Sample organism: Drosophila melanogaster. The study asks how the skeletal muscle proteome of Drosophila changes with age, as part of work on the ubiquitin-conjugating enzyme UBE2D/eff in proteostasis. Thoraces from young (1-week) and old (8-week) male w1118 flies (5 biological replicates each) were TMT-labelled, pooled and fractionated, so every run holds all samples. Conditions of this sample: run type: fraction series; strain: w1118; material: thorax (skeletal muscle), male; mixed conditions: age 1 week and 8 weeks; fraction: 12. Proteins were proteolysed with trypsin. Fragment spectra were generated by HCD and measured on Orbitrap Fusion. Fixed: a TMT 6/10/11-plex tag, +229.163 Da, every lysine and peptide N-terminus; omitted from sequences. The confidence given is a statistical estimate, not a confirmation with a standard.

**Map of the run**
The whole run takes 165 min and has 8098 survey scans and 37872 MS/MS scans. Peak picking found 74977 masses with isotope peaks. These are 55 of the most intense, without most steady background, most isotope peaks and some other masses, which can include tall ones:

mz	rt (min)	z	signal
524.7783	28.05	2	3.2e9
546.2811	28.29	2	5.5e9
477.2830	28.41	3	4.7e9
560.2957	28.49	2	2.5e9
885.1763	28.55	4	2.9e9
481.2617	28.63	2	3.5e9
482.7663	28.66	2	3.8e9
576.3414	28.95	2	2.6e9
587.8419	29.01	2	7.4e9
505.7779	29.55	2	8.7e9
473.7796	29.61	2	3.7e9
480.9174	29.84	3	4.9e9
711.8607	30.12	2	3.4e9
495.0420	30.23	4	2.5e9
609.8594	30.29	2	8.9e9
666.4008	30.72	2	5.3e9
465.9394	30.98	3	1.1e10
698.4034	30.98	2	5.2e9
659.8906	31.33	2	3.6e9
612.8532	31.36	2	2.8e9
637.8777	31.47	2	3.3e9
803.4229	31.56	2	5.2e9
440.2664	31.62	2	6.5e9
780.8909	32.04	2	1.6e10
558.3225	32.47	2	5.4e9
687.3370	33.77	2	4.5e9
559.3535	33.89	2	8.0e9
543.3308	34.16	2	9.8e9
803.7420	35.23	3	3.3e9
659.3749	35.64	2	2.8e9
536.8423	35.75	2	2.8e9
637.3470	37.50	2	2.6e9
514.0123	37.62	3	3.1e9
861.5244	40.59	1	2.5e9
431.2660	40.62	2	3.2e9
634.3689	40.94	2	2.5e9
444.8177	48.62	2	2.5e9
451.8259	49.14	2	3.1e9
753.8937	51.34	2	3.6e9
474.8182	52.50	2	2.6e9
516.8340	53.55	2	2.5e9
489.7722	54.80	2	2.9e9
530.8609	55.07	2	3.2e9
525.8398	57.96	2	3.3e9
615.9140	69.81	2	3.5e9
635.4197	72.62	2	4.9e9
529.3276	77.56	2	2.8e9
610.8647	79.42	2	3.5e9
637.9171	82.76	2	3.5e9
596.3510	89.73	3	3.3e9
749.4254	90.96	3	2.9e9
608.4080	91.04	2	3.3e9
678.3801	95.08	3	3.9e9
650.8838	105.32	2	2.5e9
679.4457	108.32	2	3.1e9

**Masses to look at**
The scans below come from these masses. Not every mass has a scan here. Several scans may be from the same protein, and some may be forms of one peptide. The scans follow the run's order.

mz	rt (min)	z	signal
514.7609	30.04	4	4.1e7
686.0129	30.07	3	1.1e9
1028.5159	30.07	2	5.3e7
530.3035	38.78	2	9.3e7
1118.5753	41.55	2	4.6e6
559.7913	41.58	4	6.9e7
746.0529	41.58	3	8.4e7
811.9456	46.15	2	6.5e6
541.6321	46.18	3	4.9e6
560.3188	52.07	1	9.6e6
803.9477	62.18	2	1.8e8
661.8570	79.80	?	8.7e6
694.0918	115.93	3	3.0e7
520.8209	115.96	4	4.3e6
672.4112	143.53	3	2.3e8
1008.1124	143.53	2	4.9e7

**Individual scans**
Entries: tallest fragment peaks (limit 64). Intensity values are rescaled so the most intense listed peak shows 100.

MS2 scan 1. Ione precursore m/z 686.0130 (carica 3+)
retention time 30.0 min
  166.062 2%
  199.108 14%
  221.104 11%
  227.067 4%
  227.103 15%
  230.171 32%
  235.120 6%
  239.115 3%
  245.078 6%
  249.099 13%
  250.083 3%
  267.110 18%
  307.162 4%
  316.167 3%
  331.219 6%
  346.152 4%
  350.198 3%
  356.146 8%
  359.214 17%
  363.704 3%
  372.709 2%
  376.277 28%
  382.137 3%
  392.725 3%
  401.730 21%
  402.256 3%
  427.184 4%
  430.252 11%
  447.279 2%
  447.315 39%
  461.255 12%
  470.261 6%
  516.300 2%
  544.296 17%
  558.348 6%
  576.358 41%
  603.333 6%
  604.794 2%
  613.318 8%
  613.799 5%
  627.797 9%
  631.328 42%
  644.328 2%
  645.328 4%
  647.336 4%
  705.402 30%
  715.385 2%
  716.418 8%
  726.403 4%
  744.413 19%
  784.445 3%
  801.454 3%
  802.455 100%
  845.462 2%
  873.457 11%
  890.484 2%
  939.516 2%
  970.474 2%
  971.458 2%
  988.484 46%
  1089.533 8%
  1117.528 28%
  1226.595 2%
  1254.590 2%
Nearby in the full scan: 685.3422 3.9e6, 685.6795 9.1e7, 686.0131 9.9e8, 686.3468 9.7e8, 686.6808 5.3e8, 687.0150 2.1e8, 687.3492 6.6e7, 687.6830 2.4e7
Peptide candidates:
  EANSIEDEHPEEAK: very strong
Identified fragments: int. PE-CO at 199.108 | int. ED-H2O at 227.067 | int. PE at 227.103 | tag ion at 230.171 | int. HP at 235.120 | int. EH-CO at 239.115 | int. ED at 245.078 | int. EH-H2O at 249.099 | int. EH at 267.110 | a1 at 331.219 | int. PEE at 356.146 | b1 at 359.214 | y1 at 376.277 | int. DEH at 382.137 | y5-H2O++ at 392.725 | y5++ at 401.730 | a2 at 402.256 | int. PEEA at 427.184 | b2 at 430.252 | y2 at 447.315 | y6-H2O++ at 461.255 | y6++ at 470.261 | a3 at 516.300 | b3 at 544.296 | y3-H2O at 558.348 | y3 at 576.358 | a4 at 603.333 | b4-H2O at 613.318 | b9++ at 627.797 | b4 at 631.328 | y4 at 705.402 | a5 at 716.418 | b5-H2O at 726.403 | b5 at 744.413 | y5-H2O at 784.445 | y5 at 802.455 | a6 at 845.462 | b6 at 873.457 | y6 at 939.516 | b7-H2O at 970.474 | b7-NH3 at 971.458 | b7 at 988.484 | a8 at 1089.533 | b8 at 1117.528 | a9 at 1226.595 | b9 at 1254.590

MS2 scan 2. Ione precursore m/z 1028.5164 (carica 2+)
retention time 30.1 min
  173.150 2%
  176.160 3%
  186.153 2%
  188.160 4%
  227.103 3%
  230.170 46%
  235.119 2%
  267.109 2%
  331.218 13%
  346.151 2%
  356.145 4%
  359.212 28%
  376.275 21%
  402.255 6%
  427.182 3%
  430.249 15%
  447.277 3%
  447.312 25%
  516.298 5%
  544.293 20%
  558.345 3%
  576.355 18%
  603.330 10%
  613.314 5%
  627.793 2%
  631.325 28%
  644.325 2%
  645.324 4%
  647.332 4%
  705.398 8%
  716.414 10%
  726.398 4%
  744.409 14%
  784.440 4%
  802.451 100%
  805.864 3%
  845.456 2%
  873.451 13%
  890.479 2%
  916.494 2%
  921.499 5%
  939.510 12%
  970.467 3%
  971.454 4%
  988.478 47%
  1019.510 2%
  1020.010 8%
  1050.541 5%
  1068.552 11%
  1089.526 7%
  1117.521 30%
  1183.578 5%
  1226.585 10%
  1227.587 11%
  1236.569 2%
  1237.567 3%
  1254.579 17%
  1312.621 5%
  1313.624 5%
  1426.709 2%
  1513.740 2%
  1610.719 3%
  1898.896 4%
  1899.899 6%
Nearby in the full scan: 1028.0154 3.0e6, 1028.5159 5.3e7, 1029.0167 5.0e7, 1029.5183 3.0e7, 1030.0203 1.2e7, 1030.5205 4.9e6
Same neutral mass as scan 1, in a different charge state and at about the same time. The peaks in common include scan 1's b9, b9++, y1, y2, y3, y4, y5 and y6.
Peptide candidates:
  EANSIEDEHPEEAK: very strong
Identified fragments: int. PE at 227.103 | tag ion at 230.170 | int. HP at 235.119 | int. EH at 267.109 | a1 at 331.218 | int. PEE at 356.145 | b1 at 359.212 | y1 at 376.275 | a2 at 402.255 | int. PEEA at 427.182 | b2 at 430.249 | y2 at 447.312 | a3 at 516.298 | b3 at 544.293 | y3-H2O at 558.345 | y3 at 576.355 | a4 at 603.330 | b4-H2O at 613.314 | b9++ at 627.793 | b4 at 631.325 | y4 at 705.398 | a5 at 716.414 | b5-H2O at 726.398 | b5 at 744.409 | y5-H2O at 784.440 | y5 at 802.451 | a6 at 845.456 | b6 at 873.451 | y6-H2O at 921.499 | y6 at 939.510 | b7-H2O at 970.467 | b7-NH3 at 971.454 | b7 at 988.478 | parent-H2O++ at 1019.510 | parent-NH3++ at 1020.010 | y7-H2O at 1050.541 | y7 at 1068.552 | a8 at 1089.526 | b8 at 1117.521 | y8 at 1183.578 | a9 at 1226.585 | a9 isotope at 1227.587 | b9-H2O at 1236.569 | b9-H2O isotope at 1237.567 | b9 at 1254.579 | y9 at 1312.621 | y9 isotope at 1313.624

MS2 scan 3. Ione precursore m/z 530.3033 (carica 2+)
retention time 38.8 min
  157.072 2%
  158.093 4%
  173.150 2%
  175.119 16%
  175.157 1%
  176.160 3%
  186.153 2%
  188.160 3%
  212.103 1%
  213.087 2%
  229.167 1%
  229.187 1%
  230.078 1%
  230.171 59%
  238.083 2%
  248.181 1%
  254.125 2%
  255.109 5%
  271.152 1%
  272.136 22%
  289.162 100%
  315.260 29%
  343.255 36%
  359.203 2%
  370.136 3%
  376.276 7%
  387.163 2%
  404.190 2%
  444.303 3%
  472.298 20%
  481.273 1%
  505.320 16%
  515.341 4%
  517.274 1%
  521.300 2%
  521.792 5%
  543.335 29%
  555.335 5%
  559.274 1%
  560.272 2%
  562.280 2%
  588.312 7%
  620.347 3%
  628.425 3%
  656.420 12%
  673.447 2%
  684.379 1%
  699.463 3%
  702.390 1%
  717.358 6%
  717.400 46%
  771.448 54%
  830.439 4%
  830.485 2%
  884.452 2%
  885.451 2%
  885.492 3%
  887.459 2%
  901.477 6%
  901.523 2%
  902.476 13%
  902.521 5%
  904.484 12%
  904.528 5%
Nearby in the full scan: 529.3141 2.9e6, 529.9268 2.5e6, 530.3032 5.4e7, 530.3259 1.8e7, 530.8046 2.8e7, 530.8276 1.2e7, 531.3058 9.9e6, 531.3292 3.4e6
Peptide candidates:
  LEAIDNR: very strong
Identified fragments: y1-NH3 at 158.093 | y1 at 175.119 | int. DN at 230.078 | tag ion at 230.171 | y2-H2O at 271.152 | y2-NH3 at 272.136 | y2 at 289.162 | a1 at 315.260 | b1 at 343.255 | y3-NH3 at 387.163 | y3 at 404.190 | a2 at 444.303 | b2 at 472.298 | a3 at 515.341 | y4 at 517.274 | parent-H2O++ at 521.300 | parent-NH3++ at 521.792 | b3 at 543.335 | y5 at 588.312 | a4 at 628.425 | b4 at 656.420 | y6 at 717.358 | b5 at 771.448 | b6 at 885.492

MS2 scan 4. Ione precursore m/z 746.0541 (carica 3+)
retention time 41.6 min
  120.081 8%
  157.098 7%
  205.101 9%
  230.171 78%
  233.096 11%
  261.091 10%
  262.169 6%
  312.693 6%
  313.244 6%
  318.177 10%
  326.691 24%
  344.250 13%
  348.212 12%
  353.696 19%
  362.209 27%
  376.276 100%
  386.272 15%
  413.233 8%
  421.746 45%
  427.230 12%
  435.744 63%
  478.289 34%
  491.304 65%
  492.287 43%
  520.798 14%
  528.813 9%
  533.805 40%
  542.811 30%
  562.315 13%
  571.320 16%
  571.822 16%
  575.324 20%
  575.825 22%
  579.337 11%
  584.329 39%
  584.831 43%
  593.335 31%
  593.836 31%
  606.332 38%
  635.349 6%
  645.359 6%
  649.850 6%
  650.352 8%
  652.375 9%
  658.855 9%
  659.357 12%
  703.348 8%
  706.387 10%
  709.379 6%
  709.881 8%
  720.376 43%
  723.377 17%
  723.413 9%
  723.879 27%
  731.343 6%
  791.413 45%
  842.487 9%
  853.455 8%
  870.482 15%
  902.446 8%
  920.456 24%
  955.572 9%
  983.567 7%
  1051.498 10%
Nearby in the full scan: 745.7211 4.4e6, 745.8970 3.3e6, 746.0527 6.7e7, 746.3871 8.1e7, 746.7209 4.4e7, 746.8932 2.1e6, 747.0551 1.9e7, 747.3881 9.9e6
Peptide candidates:
  RHEAFLTTMEANDDK: very strong
Identified fragments: Imm-F at 120.081 | int. TM-CO at 205.101 | tag ion at 230.171 | int. TM at 233.096 | int. ME at 261.091 | b2++ at 262.169 | b3-NH3++ at 318.177 | b3++ at 326.691 | b4-NH3++ at 353.696 | b4++ at 362.209 | y1 at 376.276 | b1 at 386.272 | b5-NH3++ at 427.230 | b5++ at 435.744 | y2 at 491.304 | b6++ at 492.287 | b7-H2O++ at 533.805 | b7++ at 542.811 | b8-H2O++ at 584.329 | b8-H2O++ isotope at 584.831 | b8++ at 593.335 | b8++ isotope at 593.836 | y3 at 606.332 | b3-NH3 at 635.349 | b9-H2O++ at 649.850 | b9-H2O++ isotope at 650.352 | b3 at 652.375 | b9++ at 658.855 | b9++ isotope at 659.357 | y4-NH3 at 703.348 | b4-NH3 at 706.387 | y4 at 720.376 | b10++ at 723.377 | b4 at 723.413 | b10++ isotope at 723.879 | y5 at 791.413 | a5 at 842.487 | b5-NH3 at 853.455 | b5 at 870.482 | y6-H2O at 902.446 | y6 at 920.456 | a6 at 955.572 | b6 at 983.567 | y7 at 1051.498

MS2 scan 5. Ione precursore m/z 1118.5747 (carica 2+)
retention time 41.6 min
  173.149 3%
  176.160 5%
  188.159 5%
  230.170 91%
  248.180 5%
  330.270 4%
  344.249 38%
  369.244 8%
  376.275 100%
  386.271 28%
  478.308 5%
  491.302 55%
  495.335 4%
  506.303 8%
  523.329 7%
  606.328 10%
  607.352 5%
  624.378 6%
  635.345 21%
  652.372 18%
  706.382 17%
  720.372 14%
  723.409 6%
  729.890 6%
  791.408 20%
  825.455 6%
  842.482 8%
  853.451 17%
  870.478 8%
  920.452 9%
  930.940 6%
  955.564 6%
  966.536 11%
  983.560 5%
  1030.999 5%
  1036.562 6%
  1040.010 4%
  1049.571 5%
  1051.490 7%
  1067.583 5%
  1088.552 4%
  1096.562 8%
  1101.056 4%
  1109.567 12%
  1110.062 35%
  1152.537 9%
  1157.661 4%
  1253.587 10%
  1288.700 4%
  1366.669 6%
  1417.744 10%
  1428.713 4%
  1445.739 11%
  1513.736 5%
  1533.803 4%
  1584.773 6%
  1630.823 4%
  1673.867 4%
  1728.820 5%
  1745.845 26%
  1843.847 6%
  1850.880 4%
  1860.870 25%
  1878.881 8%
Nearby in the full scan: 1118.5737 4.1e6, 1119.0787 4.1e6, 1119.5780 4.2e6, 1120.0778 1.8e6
Same neutral mass as scan 4, in a different charge state and at about the same time. Recurring here: that scan's b6, y1, y2, y3, y4, y5, y6 and y7.
Peptide candidates:
  RHEAFLTTMEANDDK: very strong
Identified fragments: tag ion at 230.170 | y1 at 376.275 | b1 at 386.271 | y2 at 491.302 | a2 at 495.335 | b2-NH3 at 506.303 | b2 at 523.329 | y3 at 606.328 | a3 at 624.378 | b3-NH3 at 635.345 | b3 at 652.372 | b4-NH3 at 706.382 | y4 at 720.372 | b4 at 723.409 | y5 at 791.408 | a5 at 842.482 | b5-NH3 at 853.451 | b5 at 870.478 | y6 at 920.452 | b14++ at 930.940 | a6 at 955.564 | b6-NH3 at 966.536 | b6 at 983.560 | y7 at 1051.490 | b7-NH3 at 1067.583 | parent-H2O++ at 1109.567 | parent-NH3++ at 1110.062 | y8 at 1152.537 | y9 at 1253.587 | y10 at 1366.669 | a10 at 1417.744 | b10-NH3 at 1428.713 | b10 at 1445.739 | y11 at 1513.736 | y12 at 1584.773 | b12 at 1630.823 | b13-NH3 at 1728.820 | b13 at 1745.845 | b14-NH3 at 1843.847 | y14 at 1850.880 | b14 at 1860.870

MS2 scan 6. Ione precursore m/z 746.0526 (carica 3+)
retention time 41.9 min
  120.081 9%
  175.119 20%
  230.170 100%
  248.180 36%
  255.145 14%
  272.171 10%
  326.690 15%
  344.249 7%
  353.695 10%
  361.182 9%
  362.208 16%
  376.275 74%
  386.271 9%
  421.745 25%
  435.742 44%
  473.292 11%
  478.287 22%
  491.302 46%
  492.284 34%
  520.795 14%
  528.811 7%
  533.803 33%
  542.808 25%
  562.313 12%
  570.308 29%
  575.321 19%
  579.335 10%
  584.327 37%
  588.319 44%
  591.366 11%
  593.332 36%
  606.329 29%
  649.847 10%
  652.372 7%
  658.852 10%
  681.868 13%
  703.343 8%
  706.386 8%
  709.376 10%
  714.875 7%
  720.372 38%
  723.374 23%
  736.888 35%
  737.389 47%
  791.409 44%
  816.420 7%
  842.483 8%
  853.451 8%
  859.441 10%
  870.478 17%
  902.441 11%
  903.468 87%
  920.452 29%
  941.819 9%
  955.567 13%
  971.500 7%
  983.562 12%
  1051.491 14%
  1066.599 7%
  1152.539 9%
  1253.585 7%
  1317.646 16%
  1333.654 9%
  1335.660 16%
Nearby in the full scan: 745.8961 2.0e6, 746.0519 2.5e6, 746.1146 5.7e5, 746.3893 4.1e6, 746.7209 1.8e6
Same neutral mass as scan 5, in a different charge state and at about the same time. The peaks in common include that scan's y2, y3, y4, y5, y6, y7, y8 and y9.
Peptide candidates:
  RHEAFLTTMEANDDK: very strong
Identified fragments: Imm-F at 120.081 | tag ion at 230.170 | b3++ at 326.690 | b4-NH3++ at 353.695 | b4++ at 362.208 | y1 at 376.275 | b1 at 386.271 | b5++ at 435.742 | y2-H2O at 473.292 | y2 at 491.302 | b6++ at 492.284 | b7-H2O++ at 533.803 | b7++ at 542.808 | b8-H2O++ at 584.327 | y3-H2O at 588.319 | b8++ at 593.332 | y3 at 606.329 | b9-H2O++ at 649.847 | b3 at 652.372 | b9++ at 658.852 | y4-NH3 at 703.343 | b4-NH3 at 706.386 | y4 at 720.372 | b10++ at 723.374 | y5 at 791.409 | a5 at 842.483 | b5-NH3 at 853.451 | b5 at 870.478 | y6-H2O at 902.441 | y6 at 920.452 | a6 at 955.567 | b6 at 983.562 | y7 at 1051.491 | b7-H2O at 1066.599 | y8 at 1152.539 | y9 at 1253.585

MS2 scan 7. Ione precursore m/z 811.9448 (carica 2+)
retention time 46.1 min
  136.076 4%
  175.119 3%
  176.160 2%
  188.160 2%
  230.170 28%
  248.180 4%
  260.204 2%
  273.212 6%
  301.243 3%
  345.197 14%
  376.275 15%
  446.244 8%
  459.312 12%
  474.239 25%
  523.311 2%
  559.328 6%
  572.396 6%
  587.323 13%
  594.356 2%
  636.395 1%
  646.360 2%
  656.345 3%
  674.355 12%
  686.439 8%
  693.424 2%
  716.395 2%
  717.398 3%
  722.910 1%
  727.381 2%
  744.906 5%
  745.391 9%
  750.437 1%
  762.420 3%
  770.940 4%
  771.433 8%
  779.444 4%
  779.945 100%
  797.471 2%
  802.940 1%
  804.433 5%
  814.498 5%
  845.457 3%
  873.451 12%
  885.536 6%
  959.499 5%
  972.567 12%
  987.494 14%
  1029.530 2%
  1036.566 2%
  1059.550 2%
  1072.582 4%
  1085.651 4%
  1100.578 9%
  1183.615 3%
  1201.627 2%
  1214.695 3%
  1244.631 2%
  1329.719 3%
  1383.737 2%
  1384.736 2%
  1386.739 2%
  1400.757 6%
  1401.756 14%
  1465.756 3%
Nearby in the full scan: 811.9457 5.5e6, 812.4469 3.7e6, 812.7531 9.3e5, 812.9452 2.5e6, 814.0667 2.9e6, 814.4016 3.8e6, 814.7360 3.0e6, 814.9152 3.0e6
Peptide candidates:
  DEISAQNLM[Oxidation]K: very strong
Identified fragments: tag ion at 230.170 | b1 at 345.197 | y1 at 376.275 | a2 at 446.244 | y2-CH4SO at 459.312 | b2 at 474.239 | y2 at 523.311 | a3 at 559.328 | y3-CH4SO at 572.396 | b3 at 587.323 | y3 at 636.395 | a4 at 646.360 | b4-H2O at 656.345 | b4 at 674.355 | y4-CH4SO at 686.439 | a5 at 717.398 | b5-H2O at 727.381 | b5 at 745.391 | y4 at 750.437 | parent-CH4SO++ at 779.945 | parent-H2O++ at 802.940 | y5-CH4SO at 814.498 | a6 at 845.457 | b6 at 873.451 | y6-CH4SO at 885.536 | a7 at 959.499 | y7-CH4SO at 972.567 | b7 at 987.494 | y7 at 1036.566 | a8 at 1072.582 | y8-CH4SO at 1085.651 | b8 at 1100.578 | b9-CH4SO at 1183.615 | y9-CH4SO at 1214.695

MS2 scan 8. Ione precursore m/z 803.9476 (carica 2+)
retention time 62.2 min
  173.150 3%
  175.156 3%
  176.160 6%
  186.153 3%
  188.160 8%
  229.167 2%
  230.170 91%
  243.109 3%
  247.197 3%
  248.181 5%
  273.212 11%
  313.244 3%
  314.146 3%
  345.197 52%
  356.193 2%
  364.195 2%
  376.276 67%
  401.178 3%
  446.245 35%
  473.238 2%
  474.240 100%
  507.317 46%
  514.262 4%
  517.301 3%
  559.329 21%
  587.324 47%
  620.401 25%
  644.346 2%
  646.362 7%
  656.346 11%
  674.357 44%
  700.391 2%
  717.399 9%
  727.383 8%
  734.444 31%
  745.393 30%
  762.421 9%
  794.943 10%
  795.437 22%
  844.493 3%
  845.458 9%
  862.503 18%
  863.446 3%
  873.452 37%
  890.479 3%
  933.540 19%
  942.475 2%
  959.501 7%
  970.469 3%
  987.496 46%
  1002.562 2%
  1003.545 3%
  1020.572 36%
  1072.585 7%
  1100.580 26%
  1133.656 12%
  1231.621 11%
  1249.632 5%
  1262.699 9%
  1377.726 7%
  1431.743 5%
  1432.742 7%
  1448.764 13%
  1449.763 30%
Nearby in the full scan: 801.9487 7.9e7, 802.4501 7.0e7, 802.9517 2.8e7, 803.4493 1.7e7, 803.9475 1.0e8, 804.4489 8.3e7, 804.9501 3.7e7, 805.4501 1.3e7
Relative to scan 7, the neutral mass is about 15.99 Da lighter. Shared peaks include that scan's b2, b3, b4, b5, b6, b7, b8 and y1. Moved by the same mass: scan 7's y2 to 507.317, y3 to 620.401, y4 to 734.444, y7 to 1020.572.
Peptide candidates:
  DEISAQNLMK: very strong
Identified fragments: tag ion at 230.170 | int. QN at 243.109 | int. AQN at 314.146 | b1 at 345.197 | int. QNL at 356.193 | y1 at 376.276 | int. SAQN at 401.178 | a2 at 446.245 | b2 at 474.240 | y2 at 507.317 | a3 at 559.329 | b3 at 587.324 | y3 at 620.401 | a4 at 646.362 | b4-H2O at 656.346 | b4 at 674.357 | a5 at 717.399 | b5-H2O at 727.383 | y4 at 734.444 | b5 at 745.393 | parent-H2O++ at 794.943 | parent-NH3++ at 795.437 | a6 at 845.458 | y5 at 862.503 | b6 at 873.452 | y6 at 933.540 | a7 at 959.501 | b7-NH3 at 970.469 | b7 at 987.496 | y7-H2O at 1002.562 | y7-NH3 at 1003.545 | y7 at 1020.572 | a8 at 1072.585 | b8 at 1100.580 | y8 at 1133.656 | b9 at 1231.621 | y9 at 1262.699

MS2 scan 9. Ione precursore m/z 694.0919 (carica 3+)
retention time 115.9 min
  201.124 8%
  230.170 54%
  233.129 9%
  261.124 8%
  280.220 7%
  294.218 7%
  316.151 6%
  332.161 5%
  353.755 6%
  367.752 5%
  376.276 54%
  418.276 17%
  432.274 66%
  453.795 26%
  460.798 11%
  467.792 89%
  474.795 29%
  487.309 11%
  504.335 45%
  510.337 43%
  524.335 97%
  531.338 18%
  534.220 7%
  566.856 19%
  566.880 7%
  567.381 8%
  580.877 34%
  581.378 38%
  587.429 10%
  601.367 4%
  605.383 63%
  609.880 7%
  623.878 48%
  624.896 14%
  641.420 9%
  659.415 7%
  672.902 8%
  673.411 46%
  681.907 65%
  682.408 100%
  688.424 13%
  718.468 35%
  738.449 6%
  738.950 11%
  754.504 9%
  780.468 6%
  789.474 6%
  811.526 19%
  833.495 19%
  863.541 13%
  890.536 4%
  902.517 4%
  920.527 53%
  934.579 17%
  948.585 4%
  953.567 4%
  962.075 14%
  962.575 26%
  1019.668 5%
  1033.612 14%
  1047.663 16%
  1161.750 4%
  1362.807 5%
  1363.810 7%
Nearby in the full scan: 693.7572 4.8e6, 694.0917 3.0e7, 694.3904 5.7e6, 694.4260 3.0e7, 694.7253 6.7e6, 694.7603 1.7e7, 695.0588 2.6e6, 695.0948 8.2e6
Peptide candidates:
  KFEALISDLTQK: very strong
Identified fragments: int. IS at 201.124 | tag ion at 230.170 | b1++ at 294.218 | int. ISD at 316.151 | b2++ at 367.752 | y1 at 376.276 | b3++ at 432.274 | b4++ at 467.792 | y2-NH3 at 487.309 | y2 at 504.335 | b5++ at 524.335 | b6++ at 580.877 | b6++ isotope at 581.378 | b1 at 587.429 | y3 at 605.383 | b8-H2O++ at 672.902 | b8++ at 681.907 | b8++ isotope at 682.408 | parent-NH3+++ at 688.424 | y4 at 718.468 | b9++ at 738.449 | y5 at 833.495 | b3 at 863.541 | y6-H2O at 902.517 | y6 at 920.527 | b4 at 934.579 | a5 at 1019.668 | y7 at 1033.612 | b5 at 1047.663 | b8 at 1362.807 | b8 isotope at 1363.810

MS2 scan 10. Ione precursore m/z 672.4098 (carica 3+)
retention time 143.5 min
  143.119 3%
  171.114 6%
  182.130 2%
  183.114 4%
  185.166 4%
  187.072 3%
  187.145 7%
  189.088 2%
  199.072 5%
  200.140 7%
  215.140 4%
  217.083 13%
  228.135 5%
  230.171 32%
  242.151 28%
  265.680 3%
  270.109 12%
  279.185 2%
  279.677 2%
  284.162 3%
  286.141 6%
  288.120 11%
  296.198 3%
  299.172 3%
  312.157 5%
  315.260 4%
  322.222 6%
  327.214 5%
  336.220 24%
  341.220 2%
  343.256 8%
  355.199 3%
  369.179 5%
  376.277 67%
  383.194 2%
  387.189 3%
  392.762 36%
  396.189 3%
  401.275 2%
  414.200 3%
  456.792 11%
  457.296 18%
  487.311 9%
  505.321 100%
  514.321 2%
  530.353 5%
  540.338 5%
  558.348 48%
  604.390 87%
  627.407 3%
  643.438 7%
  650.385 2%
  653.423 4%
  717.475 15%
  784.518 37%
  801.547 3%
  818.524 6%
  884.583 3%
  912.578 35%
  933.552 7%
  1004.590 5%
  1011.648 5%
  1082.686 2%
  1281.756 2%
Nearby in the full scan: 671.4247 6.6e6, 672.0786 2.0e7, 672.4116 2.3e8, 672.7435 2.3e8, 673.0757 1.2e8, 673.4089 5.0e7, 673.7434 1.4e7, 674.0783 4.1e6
Peptide candidates:
  INTLLQVADTLVEK: very strong
Identified fragments: int. VA-CO at 143.119 | int. VA at 171.114 | int. AD at 187.072 | int. TL-CO at 187.145 | int. DT-CO at 189.088 | int. DT-H2O at 199.072 | int. QV-CO at 200.140 | int. TL at 215.140 | int. DT at 217.083 | int. QV at 228.135 | tag ion at 230.171 | int. LQ at 242.151 | int. ADT-H2O at 270.109 | int. VAD at 286.141 | int. ADT at 288.120 | int. QVA at 299.172 | a1 at 315.260 | int. LQV at 341.220 | b1 at 343.256 | y1 at 376.277 | int. VADT at 387.189 | int. QVAD at 414.200 | b2 at 457.296 | y2-H2O at 487.311 | y2 at 505.321 | a3 at 530.353 | b3-H2O at 540.338 | b3 at 558.348 | y3 at 604.390 | b4-H2O at 653.423 | y4 at 717.475 | b5 at 784.518 | y5 at 818.524 | a6 at 884.583 | b6 at 912.578 | y6 at 933.552 | y7 at 1004.590 | b7 at 1011.648 | b8 at 1082.686

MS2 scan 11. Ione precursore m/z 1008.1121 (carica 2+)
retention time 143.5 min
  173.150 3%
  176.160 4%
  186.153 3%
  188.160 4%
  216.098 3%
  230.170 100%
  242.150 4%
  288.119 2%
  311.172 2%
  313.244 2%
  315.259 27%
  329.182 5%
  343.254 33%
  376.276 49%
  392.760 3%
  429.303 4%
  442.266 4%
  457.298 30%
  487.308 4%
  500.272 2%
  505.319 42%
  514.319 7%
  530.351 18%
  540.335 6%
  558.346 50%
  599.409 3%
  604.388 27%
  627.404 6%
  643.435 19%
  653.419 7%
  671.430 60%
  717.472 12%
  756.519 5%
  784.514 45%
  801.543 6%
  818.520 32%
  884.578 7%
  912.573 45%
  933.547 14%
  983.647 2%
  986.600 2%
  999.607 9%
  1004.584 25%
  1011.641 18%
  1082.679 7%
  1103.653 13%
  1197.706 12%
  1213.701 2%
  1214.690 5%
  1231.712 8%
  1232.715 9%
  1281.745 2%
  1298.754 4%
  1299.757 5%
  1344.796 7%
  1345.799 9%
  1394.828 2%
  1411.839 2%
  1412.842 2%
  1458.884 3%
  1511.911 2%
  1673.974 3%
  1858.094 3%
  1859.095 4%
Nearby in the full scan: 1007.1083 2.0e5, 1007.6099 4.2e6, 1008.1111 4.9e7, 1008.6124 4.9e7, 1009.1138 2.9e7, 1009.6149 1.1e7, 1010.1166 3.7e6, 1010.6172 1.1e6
The same neutral mass as scan 10, in a different charge state and at about the same time. Recurring here: scan 10's b8, y1, y2, y3, y4, y5, y6 and y7.
Peptide candidates:
  INTLLQVADTLVEK: very strong
Identified fragments: int. NT at 216.098 | tag ion at 230.170 | int. LQ at 242.150 | int. ADT at 288.119 | int. NTL-H2O at 311.172 | a1 at 315.259 | int. NTL at 329.182 | b1 at 343.254 | y1 at 376.276 | a2 at 429.303 | int. NTLL at 442.266 | b2 at 457.298 | y2-H2O at 487.308 | y2 at 505.319 | a3 at 530.351 | b3-H2O at 540.335 | b3 at 558.346 | y3 at 604.388 | a4 at 643.435 | b4-H2O at 653.419 | b4 at 671.430 | y4 at 717.472 | a5 at 756.519 | b5 at 784.514 | y5 at 818.520 | a6 at 884.578 | b6 at 912.573 | y6 at 933.547 | a7 at 983.647 | parent-NH3++ at 999.607 | y7 at 1004.584 | b7 at 1011.641 | b8 at 1082.679 | y8 at 1103.653 | b9 at 1197.706 | y9-H2O at 1213.701 | y9-NH3 at 1214.690 | y9 at 1231.712 | y9 isotope at 1232.715 | b10 at 1298.754 | b10 isotope at 1299.757 | y10 at 1344.796 | y10 isotope at 1345.799 | b11 at 1411.839 | b11 isotope at 1412.842

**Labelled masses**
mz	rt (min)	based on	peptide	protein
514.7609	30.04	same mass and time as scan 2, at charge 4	EANSIEDEHPEEAK	beta-Spec
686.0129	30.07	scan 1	EANSIEDEHPEEAK	beta-Spec
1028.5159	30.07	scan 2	EANSIEDEHPEEAK	beta-Spec
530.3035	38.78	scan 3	LEAIDNR	beta-Spec
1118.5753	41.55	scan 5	RHEAFLTTMEANDDK	beta-Spec
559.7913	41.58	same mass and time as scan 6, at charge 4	RHEAFLTTMEANDDK	beta-Spec
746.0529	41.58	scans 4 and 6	RHEAFLTTMEANDDK	beta-Spec
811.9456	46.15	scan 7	DEISAQNLM[Oxidation]K	beta-Spec
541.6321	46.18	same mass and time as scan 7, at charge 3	DEISAQNLM[Oxidation]K	beta-Spec
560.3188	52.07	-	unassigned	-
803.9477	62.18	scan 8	DEISAQNLMK	beta-Spec
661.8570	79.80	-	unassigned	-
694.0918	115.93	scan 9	KFEALISDLTQK	beta-Spec
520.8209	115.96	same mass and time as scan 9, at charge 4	KFEALISDLTQK	beta-Spec
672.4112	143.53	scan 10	INTLLQVADTLVEK	beta-Spec
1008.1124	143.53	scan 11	INTLLQVADTLVEK	beta-Spec

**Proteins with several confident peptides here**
- Scans 1, 2, 3, 4, 5, 6, 7, 8, 9, 10 and 11: 6 peptides of Spectrin beta chain (beta-Spec, Q00963). These scans cover residues 821-827, 1015-1028, 1210-1238, 1563-1574 and 1624-1633 of its 2291 residues.